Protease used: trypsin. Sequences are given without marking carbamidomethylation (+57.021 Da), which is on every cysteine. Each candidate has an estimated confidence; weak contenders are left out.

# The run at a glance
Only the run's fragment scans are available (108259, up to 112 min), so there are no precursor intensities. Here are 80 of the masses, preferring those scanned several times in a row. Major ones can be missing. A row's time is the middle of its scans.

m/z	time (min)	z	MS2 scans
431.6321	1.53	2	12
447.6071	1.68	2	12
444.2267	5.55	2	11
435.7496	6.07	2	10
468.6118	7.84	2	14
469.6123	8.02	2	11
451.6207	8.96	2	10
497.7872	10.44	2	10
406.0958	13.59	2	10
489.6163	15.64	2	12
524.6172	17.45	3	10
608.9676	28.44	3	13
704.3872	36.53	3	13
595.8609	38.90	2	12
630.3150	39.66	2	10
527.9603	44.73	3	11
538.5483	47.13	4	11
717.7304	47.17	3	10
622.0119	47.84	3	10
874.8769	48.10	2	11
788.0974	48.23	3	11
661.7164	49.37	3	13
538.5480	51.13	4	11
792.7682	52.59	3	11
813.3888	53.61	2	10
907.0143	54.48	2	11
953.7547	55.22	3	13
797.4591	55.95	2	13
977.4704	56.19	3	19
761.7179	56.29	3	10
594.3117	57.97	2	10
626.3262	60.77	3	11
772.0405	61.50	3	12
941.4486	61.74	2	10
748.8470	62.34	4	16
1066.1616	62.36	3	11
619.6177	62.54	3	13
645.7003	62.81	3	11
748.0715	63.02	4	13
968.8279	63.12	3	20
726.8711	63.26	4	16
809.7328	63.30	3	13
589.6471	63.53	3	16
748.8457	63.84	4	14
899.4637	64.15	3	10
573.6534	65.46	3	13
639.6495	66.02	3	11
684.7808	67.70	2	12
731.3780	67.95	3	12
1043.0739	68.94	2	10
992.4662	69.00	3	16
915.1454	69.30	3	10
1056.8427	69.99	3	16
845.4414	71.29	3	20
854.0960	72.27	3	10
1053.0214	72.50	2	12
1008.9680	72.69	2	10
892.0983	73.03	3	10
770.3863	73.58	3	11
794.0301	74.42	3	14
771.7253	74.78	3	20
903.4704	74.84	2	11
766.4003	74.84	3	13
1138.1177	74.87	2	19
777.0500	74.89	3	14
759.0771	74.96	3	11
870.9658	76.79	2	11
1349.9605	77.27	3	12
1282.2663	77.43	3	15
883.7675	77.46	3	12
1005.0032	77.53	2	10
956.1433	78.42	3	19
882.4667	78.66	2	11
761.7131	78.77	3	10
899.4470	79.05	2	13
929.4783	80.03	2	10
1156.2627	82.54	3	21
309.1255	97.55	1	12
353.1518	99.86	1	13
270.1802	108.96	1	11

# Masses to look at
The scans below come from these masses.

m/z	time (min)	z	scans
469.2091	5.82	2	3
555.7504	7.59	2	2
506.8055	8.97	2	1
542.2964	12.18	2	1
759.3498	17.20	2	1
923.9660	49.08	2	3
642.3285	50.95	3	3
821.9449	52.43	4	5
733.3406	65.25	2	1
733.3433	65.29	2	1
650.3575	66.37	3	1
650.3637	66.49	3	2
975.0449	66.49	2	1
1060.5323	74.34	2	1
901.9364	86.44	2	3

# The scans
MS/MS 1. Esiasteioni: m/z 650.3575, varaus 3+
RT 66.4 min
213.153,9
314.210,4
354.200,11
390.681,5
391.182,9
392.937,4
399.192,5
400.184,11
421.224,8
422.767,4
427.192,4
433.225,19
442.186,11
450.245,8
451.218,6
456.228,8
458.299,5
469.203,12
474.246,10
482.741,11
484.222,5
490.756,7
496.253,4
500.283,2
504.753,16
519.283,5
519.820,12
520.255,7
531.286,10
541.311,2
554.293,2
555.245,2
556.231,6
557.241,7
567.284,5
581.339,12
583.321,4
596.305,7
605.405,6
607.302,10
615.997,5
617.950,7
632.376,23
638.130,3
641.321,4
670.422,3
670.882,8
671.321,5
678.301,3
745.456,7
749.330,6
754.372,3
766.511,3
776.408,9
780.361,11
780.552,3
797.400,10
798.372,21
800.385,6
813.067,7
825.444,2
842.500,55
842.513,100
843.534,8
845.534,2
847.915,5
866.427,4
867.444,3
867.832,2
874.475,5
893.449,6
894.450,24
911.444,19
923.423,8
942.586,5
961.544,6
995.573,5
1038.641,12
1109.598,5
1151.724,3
Peak identities:
519.283	y4+
632.376	y5+ +L
745.456	y6+ +L
842.513	y7+ +P
1038.641	y9+ +PV
519.820	y9++
1151.724	y10+ +L
596.305	b6+
798.372	b8+ +DS
911.444	b9+ +L
456.228	b9++
504.753	b10++ +P
554.293	b11++ +V
780.361	b8-H2O+
390.681	b8-H2O++
391.182	b8-NH3++
893.449	b9-H2O+
496.253	b10-NH3++
469.203	PANAD internal
556.231	PANADS internal
583.321	PLLVC internal
ID: NKPANADSLPVPLLVCIK
Conf.: 0.90

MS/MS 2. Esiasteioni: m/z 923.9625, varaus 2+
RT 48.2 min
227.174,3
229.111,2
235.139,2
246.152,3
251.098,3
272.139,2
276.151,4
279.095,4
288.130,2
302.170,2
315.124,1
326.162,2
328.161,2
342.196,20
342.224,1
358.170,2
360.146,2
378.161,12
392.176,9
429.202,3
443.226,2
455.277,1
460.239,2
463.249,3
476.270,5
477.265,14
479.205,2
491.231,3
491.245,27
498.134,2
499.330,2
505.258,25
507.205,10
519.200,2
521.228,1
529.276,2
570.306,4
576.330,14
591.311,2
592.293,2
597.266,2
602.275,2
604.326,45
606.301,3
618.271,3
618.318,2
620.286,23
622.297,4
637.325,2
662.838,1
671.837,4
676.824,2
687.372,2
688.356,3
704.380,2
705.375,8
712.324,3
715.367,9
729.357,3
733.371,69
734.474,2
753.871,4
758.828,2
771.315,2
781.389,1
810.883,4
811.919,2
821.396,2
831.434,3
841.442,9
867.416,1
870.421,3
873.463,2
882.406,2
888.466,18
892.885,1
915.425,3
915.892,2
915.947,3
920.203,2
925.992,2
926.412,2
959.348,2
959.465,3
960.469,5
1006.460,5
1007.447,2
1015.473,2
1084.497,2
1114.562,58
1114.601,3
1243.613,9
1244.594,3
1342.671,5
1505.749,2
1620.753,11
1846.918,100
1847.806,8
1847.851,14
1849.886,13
Peak identities:
276.151	y2+ +EK
476.270	y4+ +TV
704.380	y6+ +VE
888.466	y8+ +PS
1114.562	y10+ +PE
1243.613	y11+ +E
622.297	y11++
1342.671	y12+ +V
671.837	y12++
1505.749	y13+ +Y
1620.753	y14+ +D
810.883	y14++
867.416	y15++ +I
227.174	b2+ +II
342.196	b3+ +D
505.258	b4+ +Y
604.326	b5+ +V
733.371	b6+ +E
959.465	b8+ +PE
662.838	y12-H2O++
715.367	b6-H2O+
477.265	a4+
705.375	a6+
1846.918	precursor+
279.095	DY internal
378.161	DYV internal
392.176	IDY internal
491.245	IDYV internal
507.205	DYVE internal
ID: IIDYVEPEPSVETVEK
Conf.: 0.99

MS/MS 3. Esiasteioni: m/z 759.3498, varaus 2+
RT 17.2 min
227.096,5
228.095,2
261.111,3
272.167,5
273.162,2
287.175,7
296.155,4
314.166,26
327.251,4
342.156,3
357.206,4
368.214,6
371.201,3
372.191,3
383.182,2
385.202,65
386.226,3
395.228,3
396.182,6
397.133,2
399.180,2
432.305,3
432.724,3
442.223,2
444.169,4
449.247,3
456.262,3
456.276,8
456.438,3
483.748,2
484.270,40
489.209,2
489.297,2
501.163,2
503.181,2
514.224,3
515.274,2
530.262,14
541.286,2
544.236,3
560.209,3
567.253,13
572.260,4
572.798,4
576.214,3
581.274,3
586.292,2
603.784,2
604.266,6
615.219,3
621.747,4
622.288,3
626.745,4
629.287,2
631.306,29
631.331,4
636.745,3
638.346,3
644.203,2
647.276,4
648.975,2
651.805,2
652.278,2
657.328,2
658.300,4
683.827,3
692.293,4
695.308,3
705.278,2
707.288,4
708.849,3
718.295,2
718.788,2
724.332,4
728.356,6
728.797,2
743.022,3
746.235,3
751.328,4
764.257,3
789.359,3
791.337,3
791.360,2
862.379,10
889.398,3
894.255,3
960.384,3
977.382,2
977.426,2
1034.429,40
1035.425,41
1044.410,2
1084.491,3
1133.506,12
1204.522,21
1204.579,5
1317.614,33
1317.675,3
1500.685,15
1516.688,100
Peak identities:
272.167	y2+ +PR
530.262	y5+ +GSN
631.306	y6+ +T
791.337	y7+ +C
396.182	y7++
862.379	y8+ +A
977.426	y9+ +D
489.209	y9++
1034.429	y10+ +G
1133.506	y11+ +V
567.253	y11++
1204.522	y12+ +A
1317.614	y13+ +L
314.166	b3+ +AEL
385.202	b4+ +A
484.270	b5+ +V
541.286	b6+ +G
960.384	y9-NH3+
296.155	b3-H2O+
456.276	a5+
1035.425	y10+ isotope
ID: AELAVGDACTGSNPR
Conf.: 0.99

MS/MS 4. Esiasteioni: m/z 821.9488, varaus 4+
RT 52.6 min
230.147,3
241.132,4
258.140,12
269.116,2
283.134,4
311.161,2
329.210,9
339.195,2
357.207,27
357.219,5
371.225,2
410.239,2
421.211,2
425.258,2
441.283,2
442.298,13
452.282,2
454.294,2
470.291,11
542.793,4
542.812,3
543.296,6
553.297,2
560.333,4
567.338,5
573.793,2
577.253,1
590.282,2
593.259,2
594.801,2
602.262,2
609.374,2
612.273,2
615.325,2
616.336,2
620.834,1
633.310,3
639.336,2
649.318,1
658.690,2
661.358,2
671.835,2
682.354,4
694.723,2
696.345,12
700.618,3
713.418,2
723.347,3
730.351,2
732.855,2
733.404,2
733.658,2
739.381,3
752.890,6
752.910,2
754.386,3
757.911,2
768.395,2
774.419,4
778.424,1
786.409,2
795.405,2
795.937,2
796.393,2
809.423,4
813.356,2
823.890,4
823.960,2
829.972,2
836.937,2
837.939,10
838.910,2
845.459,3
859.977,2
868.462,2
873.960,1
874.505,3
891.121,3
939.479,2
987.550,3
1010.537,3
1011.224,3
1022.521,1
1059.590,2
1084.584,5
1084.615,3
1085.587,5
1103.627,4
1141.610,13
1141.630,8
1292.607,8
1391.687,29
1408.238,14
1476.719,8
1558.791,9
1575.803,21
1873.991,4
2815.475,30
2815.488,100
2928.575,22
Peak identities:
560.333	y5+
987.550	y10+
1084.615	y11+ +P
542.812	y11++
1141.630	y12+ +G
2815.488	y28+
1408.238	y28++
2928.575	y29+ +L
258.140	b3+ +SGI
357.219	b4+ +V
470.291	b5+ +L
452.282	b5-H2O+
230.147	a3+
410.239	PGGVV internal
ID: SGIVLPGQAQEKPQQAEVIAVGPGGVVDGKEVK
Conf.: 0.60

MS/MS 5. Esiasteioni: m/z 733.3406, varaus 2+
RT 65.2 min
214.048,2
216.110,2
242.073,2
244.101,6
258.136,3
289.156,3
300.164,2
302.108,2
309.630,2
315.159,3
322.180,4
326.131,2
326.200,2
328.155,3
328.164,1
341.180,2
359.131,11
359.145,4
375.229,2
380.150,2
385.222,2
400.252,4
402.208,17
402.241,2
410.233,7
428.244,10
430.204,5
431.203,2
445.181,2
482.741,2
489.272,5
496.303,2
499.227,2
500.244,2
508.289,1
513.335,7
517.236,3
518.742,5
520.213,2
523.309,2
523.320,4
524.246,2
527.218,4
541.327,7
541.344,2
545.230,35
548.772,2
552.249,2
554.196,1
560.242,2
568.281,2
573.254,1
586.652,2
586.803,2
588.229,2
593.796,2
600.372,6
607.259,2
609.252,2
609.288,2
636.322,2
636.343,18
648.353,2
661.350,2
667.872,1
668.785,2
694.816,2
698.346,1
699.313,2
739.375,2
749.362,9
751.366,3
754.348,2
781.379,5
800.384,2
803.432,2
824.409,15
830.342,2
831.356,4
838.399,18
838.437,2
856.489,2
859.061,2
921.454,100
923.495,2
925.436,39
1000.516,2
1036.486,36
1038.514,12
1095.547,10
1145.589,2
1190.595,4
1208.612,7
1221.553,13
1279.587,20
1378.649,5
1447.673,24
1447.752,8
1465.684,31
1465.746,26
Peak identities:
289.156	y2+ +NR
402.241	y3+ +L
489.272	y4+ +S
636.343	y5+ +F
824.409	y7+ +GM
921.454	y8+ +P
1036.486	y9+ +D
518.742	y9++
1279.587	y11+ +GW
1378.649	y12+ +V
430.204	b4+
545.230	b5+ +D
699.313	b7+ +PG
830.342	b8+ +M
385.222	y3-NH3+
749.362	y6-H2O+
527.218	b5-H2O+
402.208	a4+
517.236	a5+
1465.684	precursor+
359.131	GWD internal
ID: SVGWDPGMFSLNR
Conf.: 0.99

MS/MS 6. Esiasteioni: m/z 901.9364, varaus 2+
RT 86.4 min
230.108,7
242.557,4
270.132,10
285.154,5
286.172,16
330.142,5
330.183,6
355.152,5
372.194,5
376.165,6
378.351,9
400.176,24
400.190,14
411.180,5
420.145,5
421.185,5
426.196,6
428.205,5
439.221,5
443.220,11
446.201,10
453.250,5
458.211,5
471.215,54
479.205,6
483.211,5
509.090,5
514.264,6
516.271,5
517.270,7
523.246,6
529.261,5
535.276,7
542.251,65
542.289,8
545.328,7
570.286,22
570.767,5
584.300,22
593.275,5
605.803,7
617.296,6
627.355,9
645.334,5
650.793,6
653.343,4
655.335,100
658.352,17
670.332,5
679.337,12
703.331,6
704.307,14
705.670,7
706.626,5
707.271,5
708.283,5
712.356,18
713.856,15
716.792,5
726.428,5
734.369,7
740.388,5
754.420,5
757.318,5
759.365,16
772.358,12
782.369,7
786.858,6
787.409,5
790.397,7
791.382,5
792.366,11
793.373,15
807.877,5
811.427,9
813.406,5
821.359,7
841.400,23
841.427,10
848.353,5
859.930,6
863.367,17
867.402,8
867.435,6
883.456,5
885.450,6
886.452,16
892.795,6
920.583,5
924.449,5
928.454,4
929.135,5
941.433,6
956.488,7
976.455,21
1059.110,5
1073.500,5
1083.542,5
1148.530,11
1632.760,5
Peak identities:
286.172	y3+ +IPG
446.201	y4+ +C
593.275	y5+ +F
792.366	y7+ +QA
1148.530	y11+
400.176	b5+
471.215	b6+ +A
542.251	b7+ +A
655.335	b8+ +I
712.356	b9+ +G
841.400	b10+ +E
1073.500	y10-H2O+
230.108	a3+
443.220	a6+
813.406	a10+
285.154	AAAA internal
421.185	FCI internal
ID: AADAAAAIGEGLQAFCIPG
Conf.: 0.98

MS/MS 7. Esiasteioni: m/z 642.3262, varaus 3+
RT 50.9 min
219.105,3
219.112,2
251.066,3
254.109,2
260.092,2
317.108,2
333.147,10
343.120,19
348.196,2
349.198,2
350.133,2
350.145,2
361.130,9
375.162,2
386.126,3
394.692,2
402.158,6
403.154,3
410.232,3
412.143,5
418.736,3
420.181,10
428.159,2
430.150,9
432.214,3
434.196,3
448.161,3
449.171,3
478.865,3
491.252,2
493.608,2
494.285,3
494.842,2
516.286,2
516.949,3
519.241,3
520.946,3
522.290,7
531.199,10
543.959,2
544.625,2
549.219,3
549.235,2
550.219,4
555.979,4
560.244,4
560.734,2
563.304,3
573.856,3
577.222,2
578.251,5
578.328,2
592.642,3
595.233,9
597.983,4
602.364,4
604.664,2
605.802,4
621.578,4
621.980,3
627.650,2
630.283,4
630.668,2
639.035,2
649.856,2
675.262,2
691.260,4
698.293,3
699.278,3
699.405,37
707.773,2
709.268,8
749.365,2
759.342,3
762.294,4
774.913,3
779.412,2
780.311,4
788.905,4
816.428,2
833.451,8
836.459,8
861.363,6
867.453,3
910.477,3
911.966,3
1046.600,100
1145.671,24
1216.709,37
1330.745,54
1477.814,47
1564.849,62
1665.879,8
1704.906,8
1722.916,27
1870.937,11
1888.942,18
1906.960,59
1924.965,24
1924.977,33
Peak identities:
602.364	y5+
699.405	y6+ +P
836.459	y7+ +H
418.736	y7++
1046.600	y9+ +PL
1145.671	y10+ +V
1216.709	y11+ +A
1330.745	y12+ +N
1477.814	y13+ +F
1564.849	y14+ +S
1665.879	y15+ +T
833.451	y15++
1722.916	y16+ +G
361.130	b4+
448.161	b5+ +S
595.233	b6+ +F
709.268	b7+ +N
780.311	b8+ +A
410.232	y7-NH3++
1704.906	y16-H2O+
343.120	b4-H2O+
430.150	b5-H2O+
577.222	b6-H2O+
691.260	b7-H2O+
762.294	b8-H2O+
861.363	b9-H2O+
1924.965	precursor+
420.181	SFNA internal
ID: DSGTSFNAVPLHPNTVLR
Conf.: 0.99

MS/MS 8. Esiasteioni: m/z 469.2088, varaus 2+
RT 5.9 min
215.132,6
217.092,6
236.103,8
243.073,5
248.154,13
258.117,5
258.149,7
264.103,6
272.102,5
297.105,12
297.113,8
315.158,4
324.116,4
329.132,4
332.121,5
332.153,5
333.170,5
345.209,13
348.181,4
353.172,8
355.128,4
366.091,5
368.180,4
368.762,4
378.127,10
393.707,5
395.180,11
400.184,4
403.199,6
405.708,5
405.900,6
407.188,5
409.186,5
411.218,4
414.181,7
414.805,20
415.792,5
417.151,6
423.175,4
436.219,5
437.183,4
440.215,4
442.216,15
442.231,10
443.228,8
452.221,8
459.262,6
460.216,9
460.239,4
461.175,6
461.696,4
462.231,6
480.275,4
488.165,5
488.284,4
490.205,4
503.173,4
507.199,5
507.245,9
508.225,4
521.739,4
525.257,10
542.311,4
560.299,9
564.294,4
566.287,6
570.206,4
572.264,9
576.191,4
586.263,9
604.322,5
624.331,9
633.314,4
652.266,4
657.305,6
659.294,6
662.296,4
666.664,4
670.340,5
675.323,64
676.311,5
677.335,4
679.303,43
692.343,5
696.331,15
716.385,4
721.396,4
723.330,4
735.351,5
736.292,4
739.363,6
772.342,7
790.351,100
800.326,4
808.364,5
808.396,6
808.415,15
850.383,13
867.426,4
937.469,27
Peak identities:
345.209	y3+ +PTK
560.299	y5+ +TN
675.323	y6+ +D
790.351	y7+ +D
378.127	b3+ +FDD
442.231	y4-NH3+
772.342	y7-H2O+
576.191	b5-NH3+
ID: FDDTNPTK
Conf.: 0.80

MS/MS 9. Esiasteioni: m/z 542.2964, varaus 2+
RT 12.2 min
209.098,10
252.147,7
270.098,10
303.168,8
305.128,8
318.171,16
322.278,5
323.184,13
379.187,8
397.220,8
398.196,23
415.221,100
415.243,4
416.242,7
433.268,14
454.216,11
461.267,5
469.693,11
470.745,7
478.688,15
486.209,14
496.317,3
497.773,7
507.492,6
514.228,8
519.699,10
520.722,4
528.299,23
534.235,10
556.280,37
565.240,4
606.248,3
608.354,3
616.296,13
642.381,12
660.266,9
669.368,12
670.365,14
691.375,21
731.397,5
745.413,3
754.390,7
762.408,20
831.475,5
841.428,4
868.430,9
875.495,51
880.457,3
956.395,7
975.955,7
Peak identities:
318.171	y3+ +NGK
415.221	y4+ +P
691.375	y6+ +YI
762.408	y7+ +A
875.495	y8+ +L
209.098	b2+ +AH
556.280	b5+ +LAY
669.368	b6+ +I
880.457	b8+ +PN
398.196	y4-NH3+
ID: AHLAYIPNGK
Conf.: 0.95

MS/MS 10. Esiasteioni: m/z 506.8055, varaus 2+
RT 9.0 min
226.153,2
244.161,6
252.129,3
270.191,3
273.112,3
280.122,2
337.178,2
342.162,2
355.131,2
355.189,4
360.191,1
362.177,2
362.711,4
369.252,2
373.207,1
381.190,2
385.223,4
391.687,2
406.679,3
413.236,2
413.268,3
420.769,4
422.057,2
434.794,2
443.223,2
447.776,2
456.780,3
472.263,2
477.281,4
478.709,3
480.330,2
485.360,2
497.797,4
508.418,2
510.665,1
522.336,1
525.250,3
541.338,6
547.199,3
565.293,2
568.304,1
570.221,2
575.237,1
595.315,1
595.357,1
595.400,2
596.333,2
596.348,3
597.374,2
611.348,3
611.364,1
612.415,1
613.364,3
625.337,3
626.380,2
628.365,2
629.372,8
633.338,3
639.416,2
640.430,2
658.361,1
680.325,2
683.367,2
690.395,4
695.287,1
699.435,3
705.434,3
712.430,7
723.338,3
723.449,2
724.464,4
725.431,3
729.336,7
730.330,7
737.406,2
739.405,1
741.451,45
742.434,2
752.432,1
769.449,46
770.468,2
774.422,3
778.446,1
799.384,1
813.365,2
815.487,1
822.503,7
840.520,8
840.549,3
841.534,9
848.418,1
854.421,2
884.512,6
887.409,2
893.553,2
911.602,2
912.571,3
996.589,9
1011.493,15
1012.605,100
Peak identities: -
ID: no reliable match

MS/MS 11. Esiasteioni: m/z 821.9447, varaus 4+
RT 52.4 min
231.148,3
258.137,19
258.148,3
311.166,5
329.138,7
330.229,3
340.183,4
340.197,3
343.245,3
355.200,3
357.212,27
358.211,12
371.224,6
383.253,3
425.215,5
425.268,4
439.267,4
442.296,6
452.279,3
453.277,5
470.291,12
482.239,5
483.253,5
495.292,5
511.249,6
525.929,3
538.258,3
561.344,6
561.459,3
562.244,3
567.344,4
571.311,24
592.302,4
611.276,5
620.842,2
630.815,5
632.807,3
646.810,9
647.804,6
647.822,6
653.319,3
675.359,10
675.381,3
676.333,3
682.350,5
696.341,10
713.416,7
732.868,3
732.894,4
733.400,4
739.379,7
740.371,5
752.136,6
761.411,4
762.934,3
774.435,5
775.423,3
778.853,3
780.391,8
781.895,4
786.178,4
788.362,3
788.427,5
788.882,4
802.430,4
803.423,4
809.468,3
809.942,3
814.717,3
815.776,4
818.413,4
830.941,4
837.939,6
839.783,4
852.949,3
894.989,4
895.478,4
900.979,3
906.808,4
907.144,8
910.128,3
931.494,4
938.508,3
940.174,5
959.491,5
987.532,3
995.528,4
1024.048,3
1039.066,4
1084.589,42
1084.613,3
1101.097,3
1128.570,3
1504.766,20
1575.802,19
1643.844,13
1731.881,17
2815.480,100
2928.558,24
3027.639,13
Peak identities:
675.359	y6+
774.435	y7+ +V
987.532	y10+ +GGV
1084.589	y11+ +P
571.311	y12++ +G
620.842	y13++ +V
1039.066	y21++
906.808	y27+++
2815.480	y28+ +P
2928.558	y29+ +L
3027.639	y30+ +V
258.148	b3+ +SGI
357.212	b4+ +V
470.291	b5+ +L
567.344	b6+ +P
1101.097	b22++
452.279	b5-H2O+
425.215	PQQA internal
483.253	QEKP internal
611.276	PGQAQE internal
653.319	PQQAEV internal
907.144	y27+++ isotope
ID: SGIVLPGQAQEKPQQAEVIAVGPGGVVDGKEVK
Conf.: 0.90

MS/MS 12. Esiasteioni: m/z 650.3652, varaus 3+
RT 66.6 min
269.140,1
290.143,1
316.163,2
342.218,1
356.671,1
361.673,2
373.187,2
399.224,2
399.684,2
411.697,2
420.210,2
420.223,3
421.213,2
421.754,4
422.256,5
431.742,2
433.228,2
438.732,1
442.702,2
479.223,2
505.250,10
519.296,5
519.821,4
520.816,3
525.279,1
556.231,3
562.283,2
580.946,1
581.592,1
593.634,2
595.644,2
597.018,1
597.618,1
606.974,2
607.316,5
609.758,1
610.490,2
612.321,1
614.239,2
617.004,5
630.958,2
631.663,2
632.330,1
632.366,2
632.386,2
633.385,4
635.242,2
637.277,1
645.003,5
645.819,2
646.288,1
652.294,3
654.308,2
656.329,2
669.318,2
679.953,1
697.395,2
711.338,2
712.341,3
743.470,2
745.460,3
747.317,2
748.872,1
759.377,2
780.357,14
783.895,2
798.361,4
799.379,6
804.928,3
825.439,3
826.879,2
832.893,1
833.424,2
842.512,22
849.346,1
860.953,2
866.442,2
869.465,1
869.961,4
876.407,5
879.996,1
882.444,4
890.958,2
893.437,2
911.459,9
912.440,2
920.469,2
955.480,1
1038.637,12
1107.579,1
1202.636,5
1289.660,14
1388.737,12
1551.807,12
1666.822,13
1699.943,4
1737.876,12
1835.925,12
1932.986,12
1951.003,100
Same precursor as scan 1 and at about the same time. Recurring here: scan 1's b8+, b9+, y4+, y5+, y6+, y7+, y9+ and y9++.
Peak identities:
420.223	y3+ +CIK
519.296	y4+ +V
632.386	y5+ +L
745.460	y6+ +L
842.512	y7+ +P
421.754	y7++
1038.637	y9+ +PV
519.821	y9++
525.279	b5+
711.338	b7+ +AD
798.361	b8+ +S
399.684	b8++
911.459	b9+ +L
1107.579	b11+ +PV
290.143	b6-NH3++
780.357	b8-H2O+
893.437	b9-H2O+
373.187	LVC internal
556.231	PANADS internal
ID: NKPANADSLPVPLLVCIK
Conf.: 0.99
Probable co-eluting peptide: IGLDYVSCSPFRVPIAR (3+, m/z 650.68): b4+ 399.224, b5+ 562.283, y10+ 1202.636, y12+ 1388.737, y13+ 1551.807, y14+ 1666.822

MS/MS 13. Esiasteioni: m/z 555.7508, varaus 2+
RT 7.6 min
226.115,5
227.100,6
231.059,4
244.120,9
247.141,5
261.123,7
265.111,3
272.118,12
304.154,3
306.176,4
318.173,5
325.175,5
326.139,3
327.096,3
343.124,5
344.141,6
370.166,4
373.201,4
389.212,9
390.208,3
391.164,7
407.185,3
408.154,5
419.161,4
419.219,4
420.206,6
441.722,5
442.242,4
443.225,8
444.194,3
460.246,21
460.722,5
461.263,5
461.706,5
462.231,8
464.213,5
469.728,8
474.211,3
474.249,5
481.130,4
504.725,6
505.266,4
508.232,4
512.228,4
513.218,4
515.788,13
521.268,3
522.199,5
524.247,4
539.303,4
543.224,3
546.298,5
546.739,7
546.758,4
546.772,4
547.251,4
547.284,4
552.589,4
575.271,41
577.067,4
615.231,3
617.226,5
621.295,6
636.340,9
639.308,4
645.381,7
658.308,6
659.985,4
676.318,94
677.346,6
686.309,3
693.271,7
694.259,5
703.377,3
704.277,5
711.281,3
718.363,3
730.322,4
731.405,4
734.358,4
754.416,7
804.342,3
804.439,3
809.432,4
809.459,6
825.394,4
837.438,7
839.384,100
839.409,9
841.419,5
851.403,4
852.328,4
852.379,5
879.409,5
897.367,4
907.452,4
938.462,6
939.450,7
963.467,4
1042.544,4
Peak identities:
318.173	y3+ +GNK
389.212	y4+ +A
460.246	y5+ +A
575.271	y6+ +D
676.318	y7+ +T
839.384	y8+ +Y
469.728	y9++ +V
272.118	b3+ +DGV
443.225	y5-NH3+
658.308	y7-H2O+
460.722	y9-H2O++
704.277	b7-H2O+
546.739	precursor-H2O++
ID: DGVYTDAAGNK
Conf.: 0.99

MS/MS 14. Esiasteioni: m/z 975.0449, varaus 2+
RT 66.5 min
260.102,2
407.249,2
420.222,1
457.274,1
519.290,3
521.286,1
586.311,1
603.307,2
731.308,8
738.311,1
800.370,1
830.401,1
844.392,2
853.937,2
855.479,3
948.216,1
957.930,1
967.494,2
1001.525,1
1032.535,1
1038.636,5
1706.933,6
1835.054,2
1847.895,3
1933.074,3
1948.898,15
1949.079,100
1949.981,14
The same neutral mass as scan 12, in a different charge state and at about the same time. Shared peaks include that scan's y3+, y4+ and y9+.
Peak identities:
420.222	y3+ +CIK
519.290	y4+ +V
1038.636	y9+
1706.933	y16+
1835.054	y17+ +K
1949.079	precursor+
ID: NKPANADSLPVPLLVCIK
Conf.: 0.90

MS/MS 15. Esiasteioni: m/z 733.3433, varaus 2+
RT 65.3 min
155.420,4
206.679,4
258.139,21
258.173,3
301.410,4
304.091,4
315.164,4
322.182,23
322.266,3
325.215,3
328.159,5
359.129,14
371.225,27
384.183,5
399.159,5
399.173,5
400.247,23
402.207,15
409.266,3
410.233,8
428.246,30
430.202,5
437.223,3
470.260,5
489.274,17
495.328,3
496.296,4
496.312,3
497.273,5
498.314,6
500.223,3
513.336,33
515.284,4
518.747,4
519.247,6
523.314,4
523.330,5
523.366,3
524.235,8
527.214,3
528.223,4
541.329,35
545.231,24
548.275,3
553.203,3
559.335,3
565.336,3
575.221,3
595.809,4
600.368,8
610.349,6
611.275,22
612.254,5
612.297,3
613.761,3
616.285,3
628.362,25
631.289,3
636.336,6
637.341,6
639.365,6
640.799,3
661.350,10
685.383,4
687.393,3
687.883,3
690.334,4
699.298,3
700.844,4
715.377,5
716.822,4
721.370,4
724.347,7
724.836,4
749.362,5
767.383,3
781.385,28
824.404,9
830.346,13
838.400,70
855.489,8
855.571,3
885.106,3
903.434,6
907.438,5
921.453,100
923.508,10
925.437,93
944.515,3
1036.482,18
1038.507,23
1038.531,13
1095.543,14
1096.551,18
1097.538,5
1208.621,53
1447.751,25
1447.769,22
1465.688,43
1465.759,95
Same precursor as scan 5 and at about the same time. Recurring here: that scan's b7+, b8+, y4+, y5+, y7+, y8+, y9+ and y9++.
Peak identities:
489.274	y4+
636.336	y5+ +F
767.383	y6+ +M
824.404	y7+ +G
921.453	y8+ +P
1036.482	y9+ +D
518.747	y9++
430.202	b4+
545.231	b5+ +D
699.298	b7+ +PG
830.346	b8+ +M
749.362	y6-H2O+
903.434	y8-H2O+
631.289	y11-H2O++
527.214	b5-H2O+
402.207	a4+
724.347	precursor-H2O++
724.836	precursor-NH3++
1465.688	precursor+
519.247	y9++ isotope
ID: SVGWDPGMFSLNR
Conf.: 0.99

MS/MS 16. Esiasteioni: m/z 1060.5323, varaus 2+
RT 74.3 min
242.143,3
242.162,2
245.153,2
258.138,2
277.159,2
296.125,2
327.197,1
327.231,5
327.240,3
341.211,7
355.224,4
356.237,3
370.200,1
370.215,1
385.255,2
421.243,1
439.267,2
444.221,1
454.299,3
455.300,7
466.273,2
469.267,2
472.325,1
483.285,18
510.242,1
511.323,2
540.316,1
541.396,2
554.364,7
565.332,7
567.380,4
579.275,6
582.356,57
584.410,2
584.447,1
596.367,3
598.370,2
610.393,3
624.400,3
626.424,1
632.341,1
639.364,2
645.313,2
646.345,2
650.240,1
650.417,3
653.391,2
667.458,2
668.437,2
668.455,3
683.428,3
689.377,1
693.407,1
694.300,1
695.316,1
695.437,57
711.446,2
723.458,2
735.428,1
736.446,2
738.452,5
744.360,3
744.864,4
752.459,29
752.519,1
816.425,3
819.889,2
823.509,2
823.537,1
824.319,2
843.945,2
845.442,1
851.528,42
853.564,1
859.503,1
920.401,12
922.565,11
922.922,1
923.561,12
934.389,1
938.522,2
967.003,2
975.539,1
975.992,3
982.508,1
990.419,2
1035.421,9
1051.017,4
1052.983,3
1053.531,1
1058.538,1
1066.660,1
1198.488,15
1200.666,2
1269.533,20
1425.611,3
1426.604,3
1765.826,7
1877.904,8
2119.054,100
Peak identities:
579.275	y5+
694.300	y6+ +D
920.401	y8+ +PE
1035.421	y9+ +D
1198.488	y10+ +Y
1269.533	y11+ +A
1425.611	y13+ +GV
1765.826	y16+ +QVL
355.224	b4+
483.285	b5+ +Q
582.356	b6+ +V
695.437	b7+ +L
752.459	b8+ +G
851.528	b9+ +V
922.565	b10+ +A
1200.666	b12+ +YD
565.332	b6-NH3+
735.428	b8-NH3+
554.364	a6+
823.537	a9+
454.299	LQVL internal
923.561	b10+ isotope
1426.604	y13+ isotope
ID: AAVLQVLGVAYDPEDATMEK
Conf.: 0.99

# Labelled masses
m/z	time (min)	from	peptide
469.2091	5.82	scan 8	FDDTNPTK (uncertain)
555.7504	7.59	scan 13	DGVYTDAAGNK
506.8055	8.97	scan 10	no label
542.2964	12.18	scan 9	AHLAYIPNGK
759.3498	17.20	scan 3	AELAVGDACTGSNPR
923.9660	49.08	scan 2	IIDYVEPEPSVETVEK
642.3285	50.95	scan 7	DSGTSFNAVPLHPNTVLR
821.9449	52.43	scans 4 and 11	SGIVLPGQAQEKPQQAEVIAVGPGGVVDGKEVK
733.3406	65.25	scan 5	SVGWDPGMFSLNR
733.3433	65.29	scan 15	SVGWDPGMFSLNR
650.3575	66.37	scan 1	NKPANADSLPVPLLVCIK
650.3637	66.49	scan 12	NKPANADSLPVPLLVCIK
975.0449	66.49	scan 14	NKPANADSLPVPLLVCIK
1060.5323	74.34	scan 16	AAVLQVLGVAYDPEDATMEK
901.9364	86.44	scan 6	AADAAAAIGEGLQAFCIPG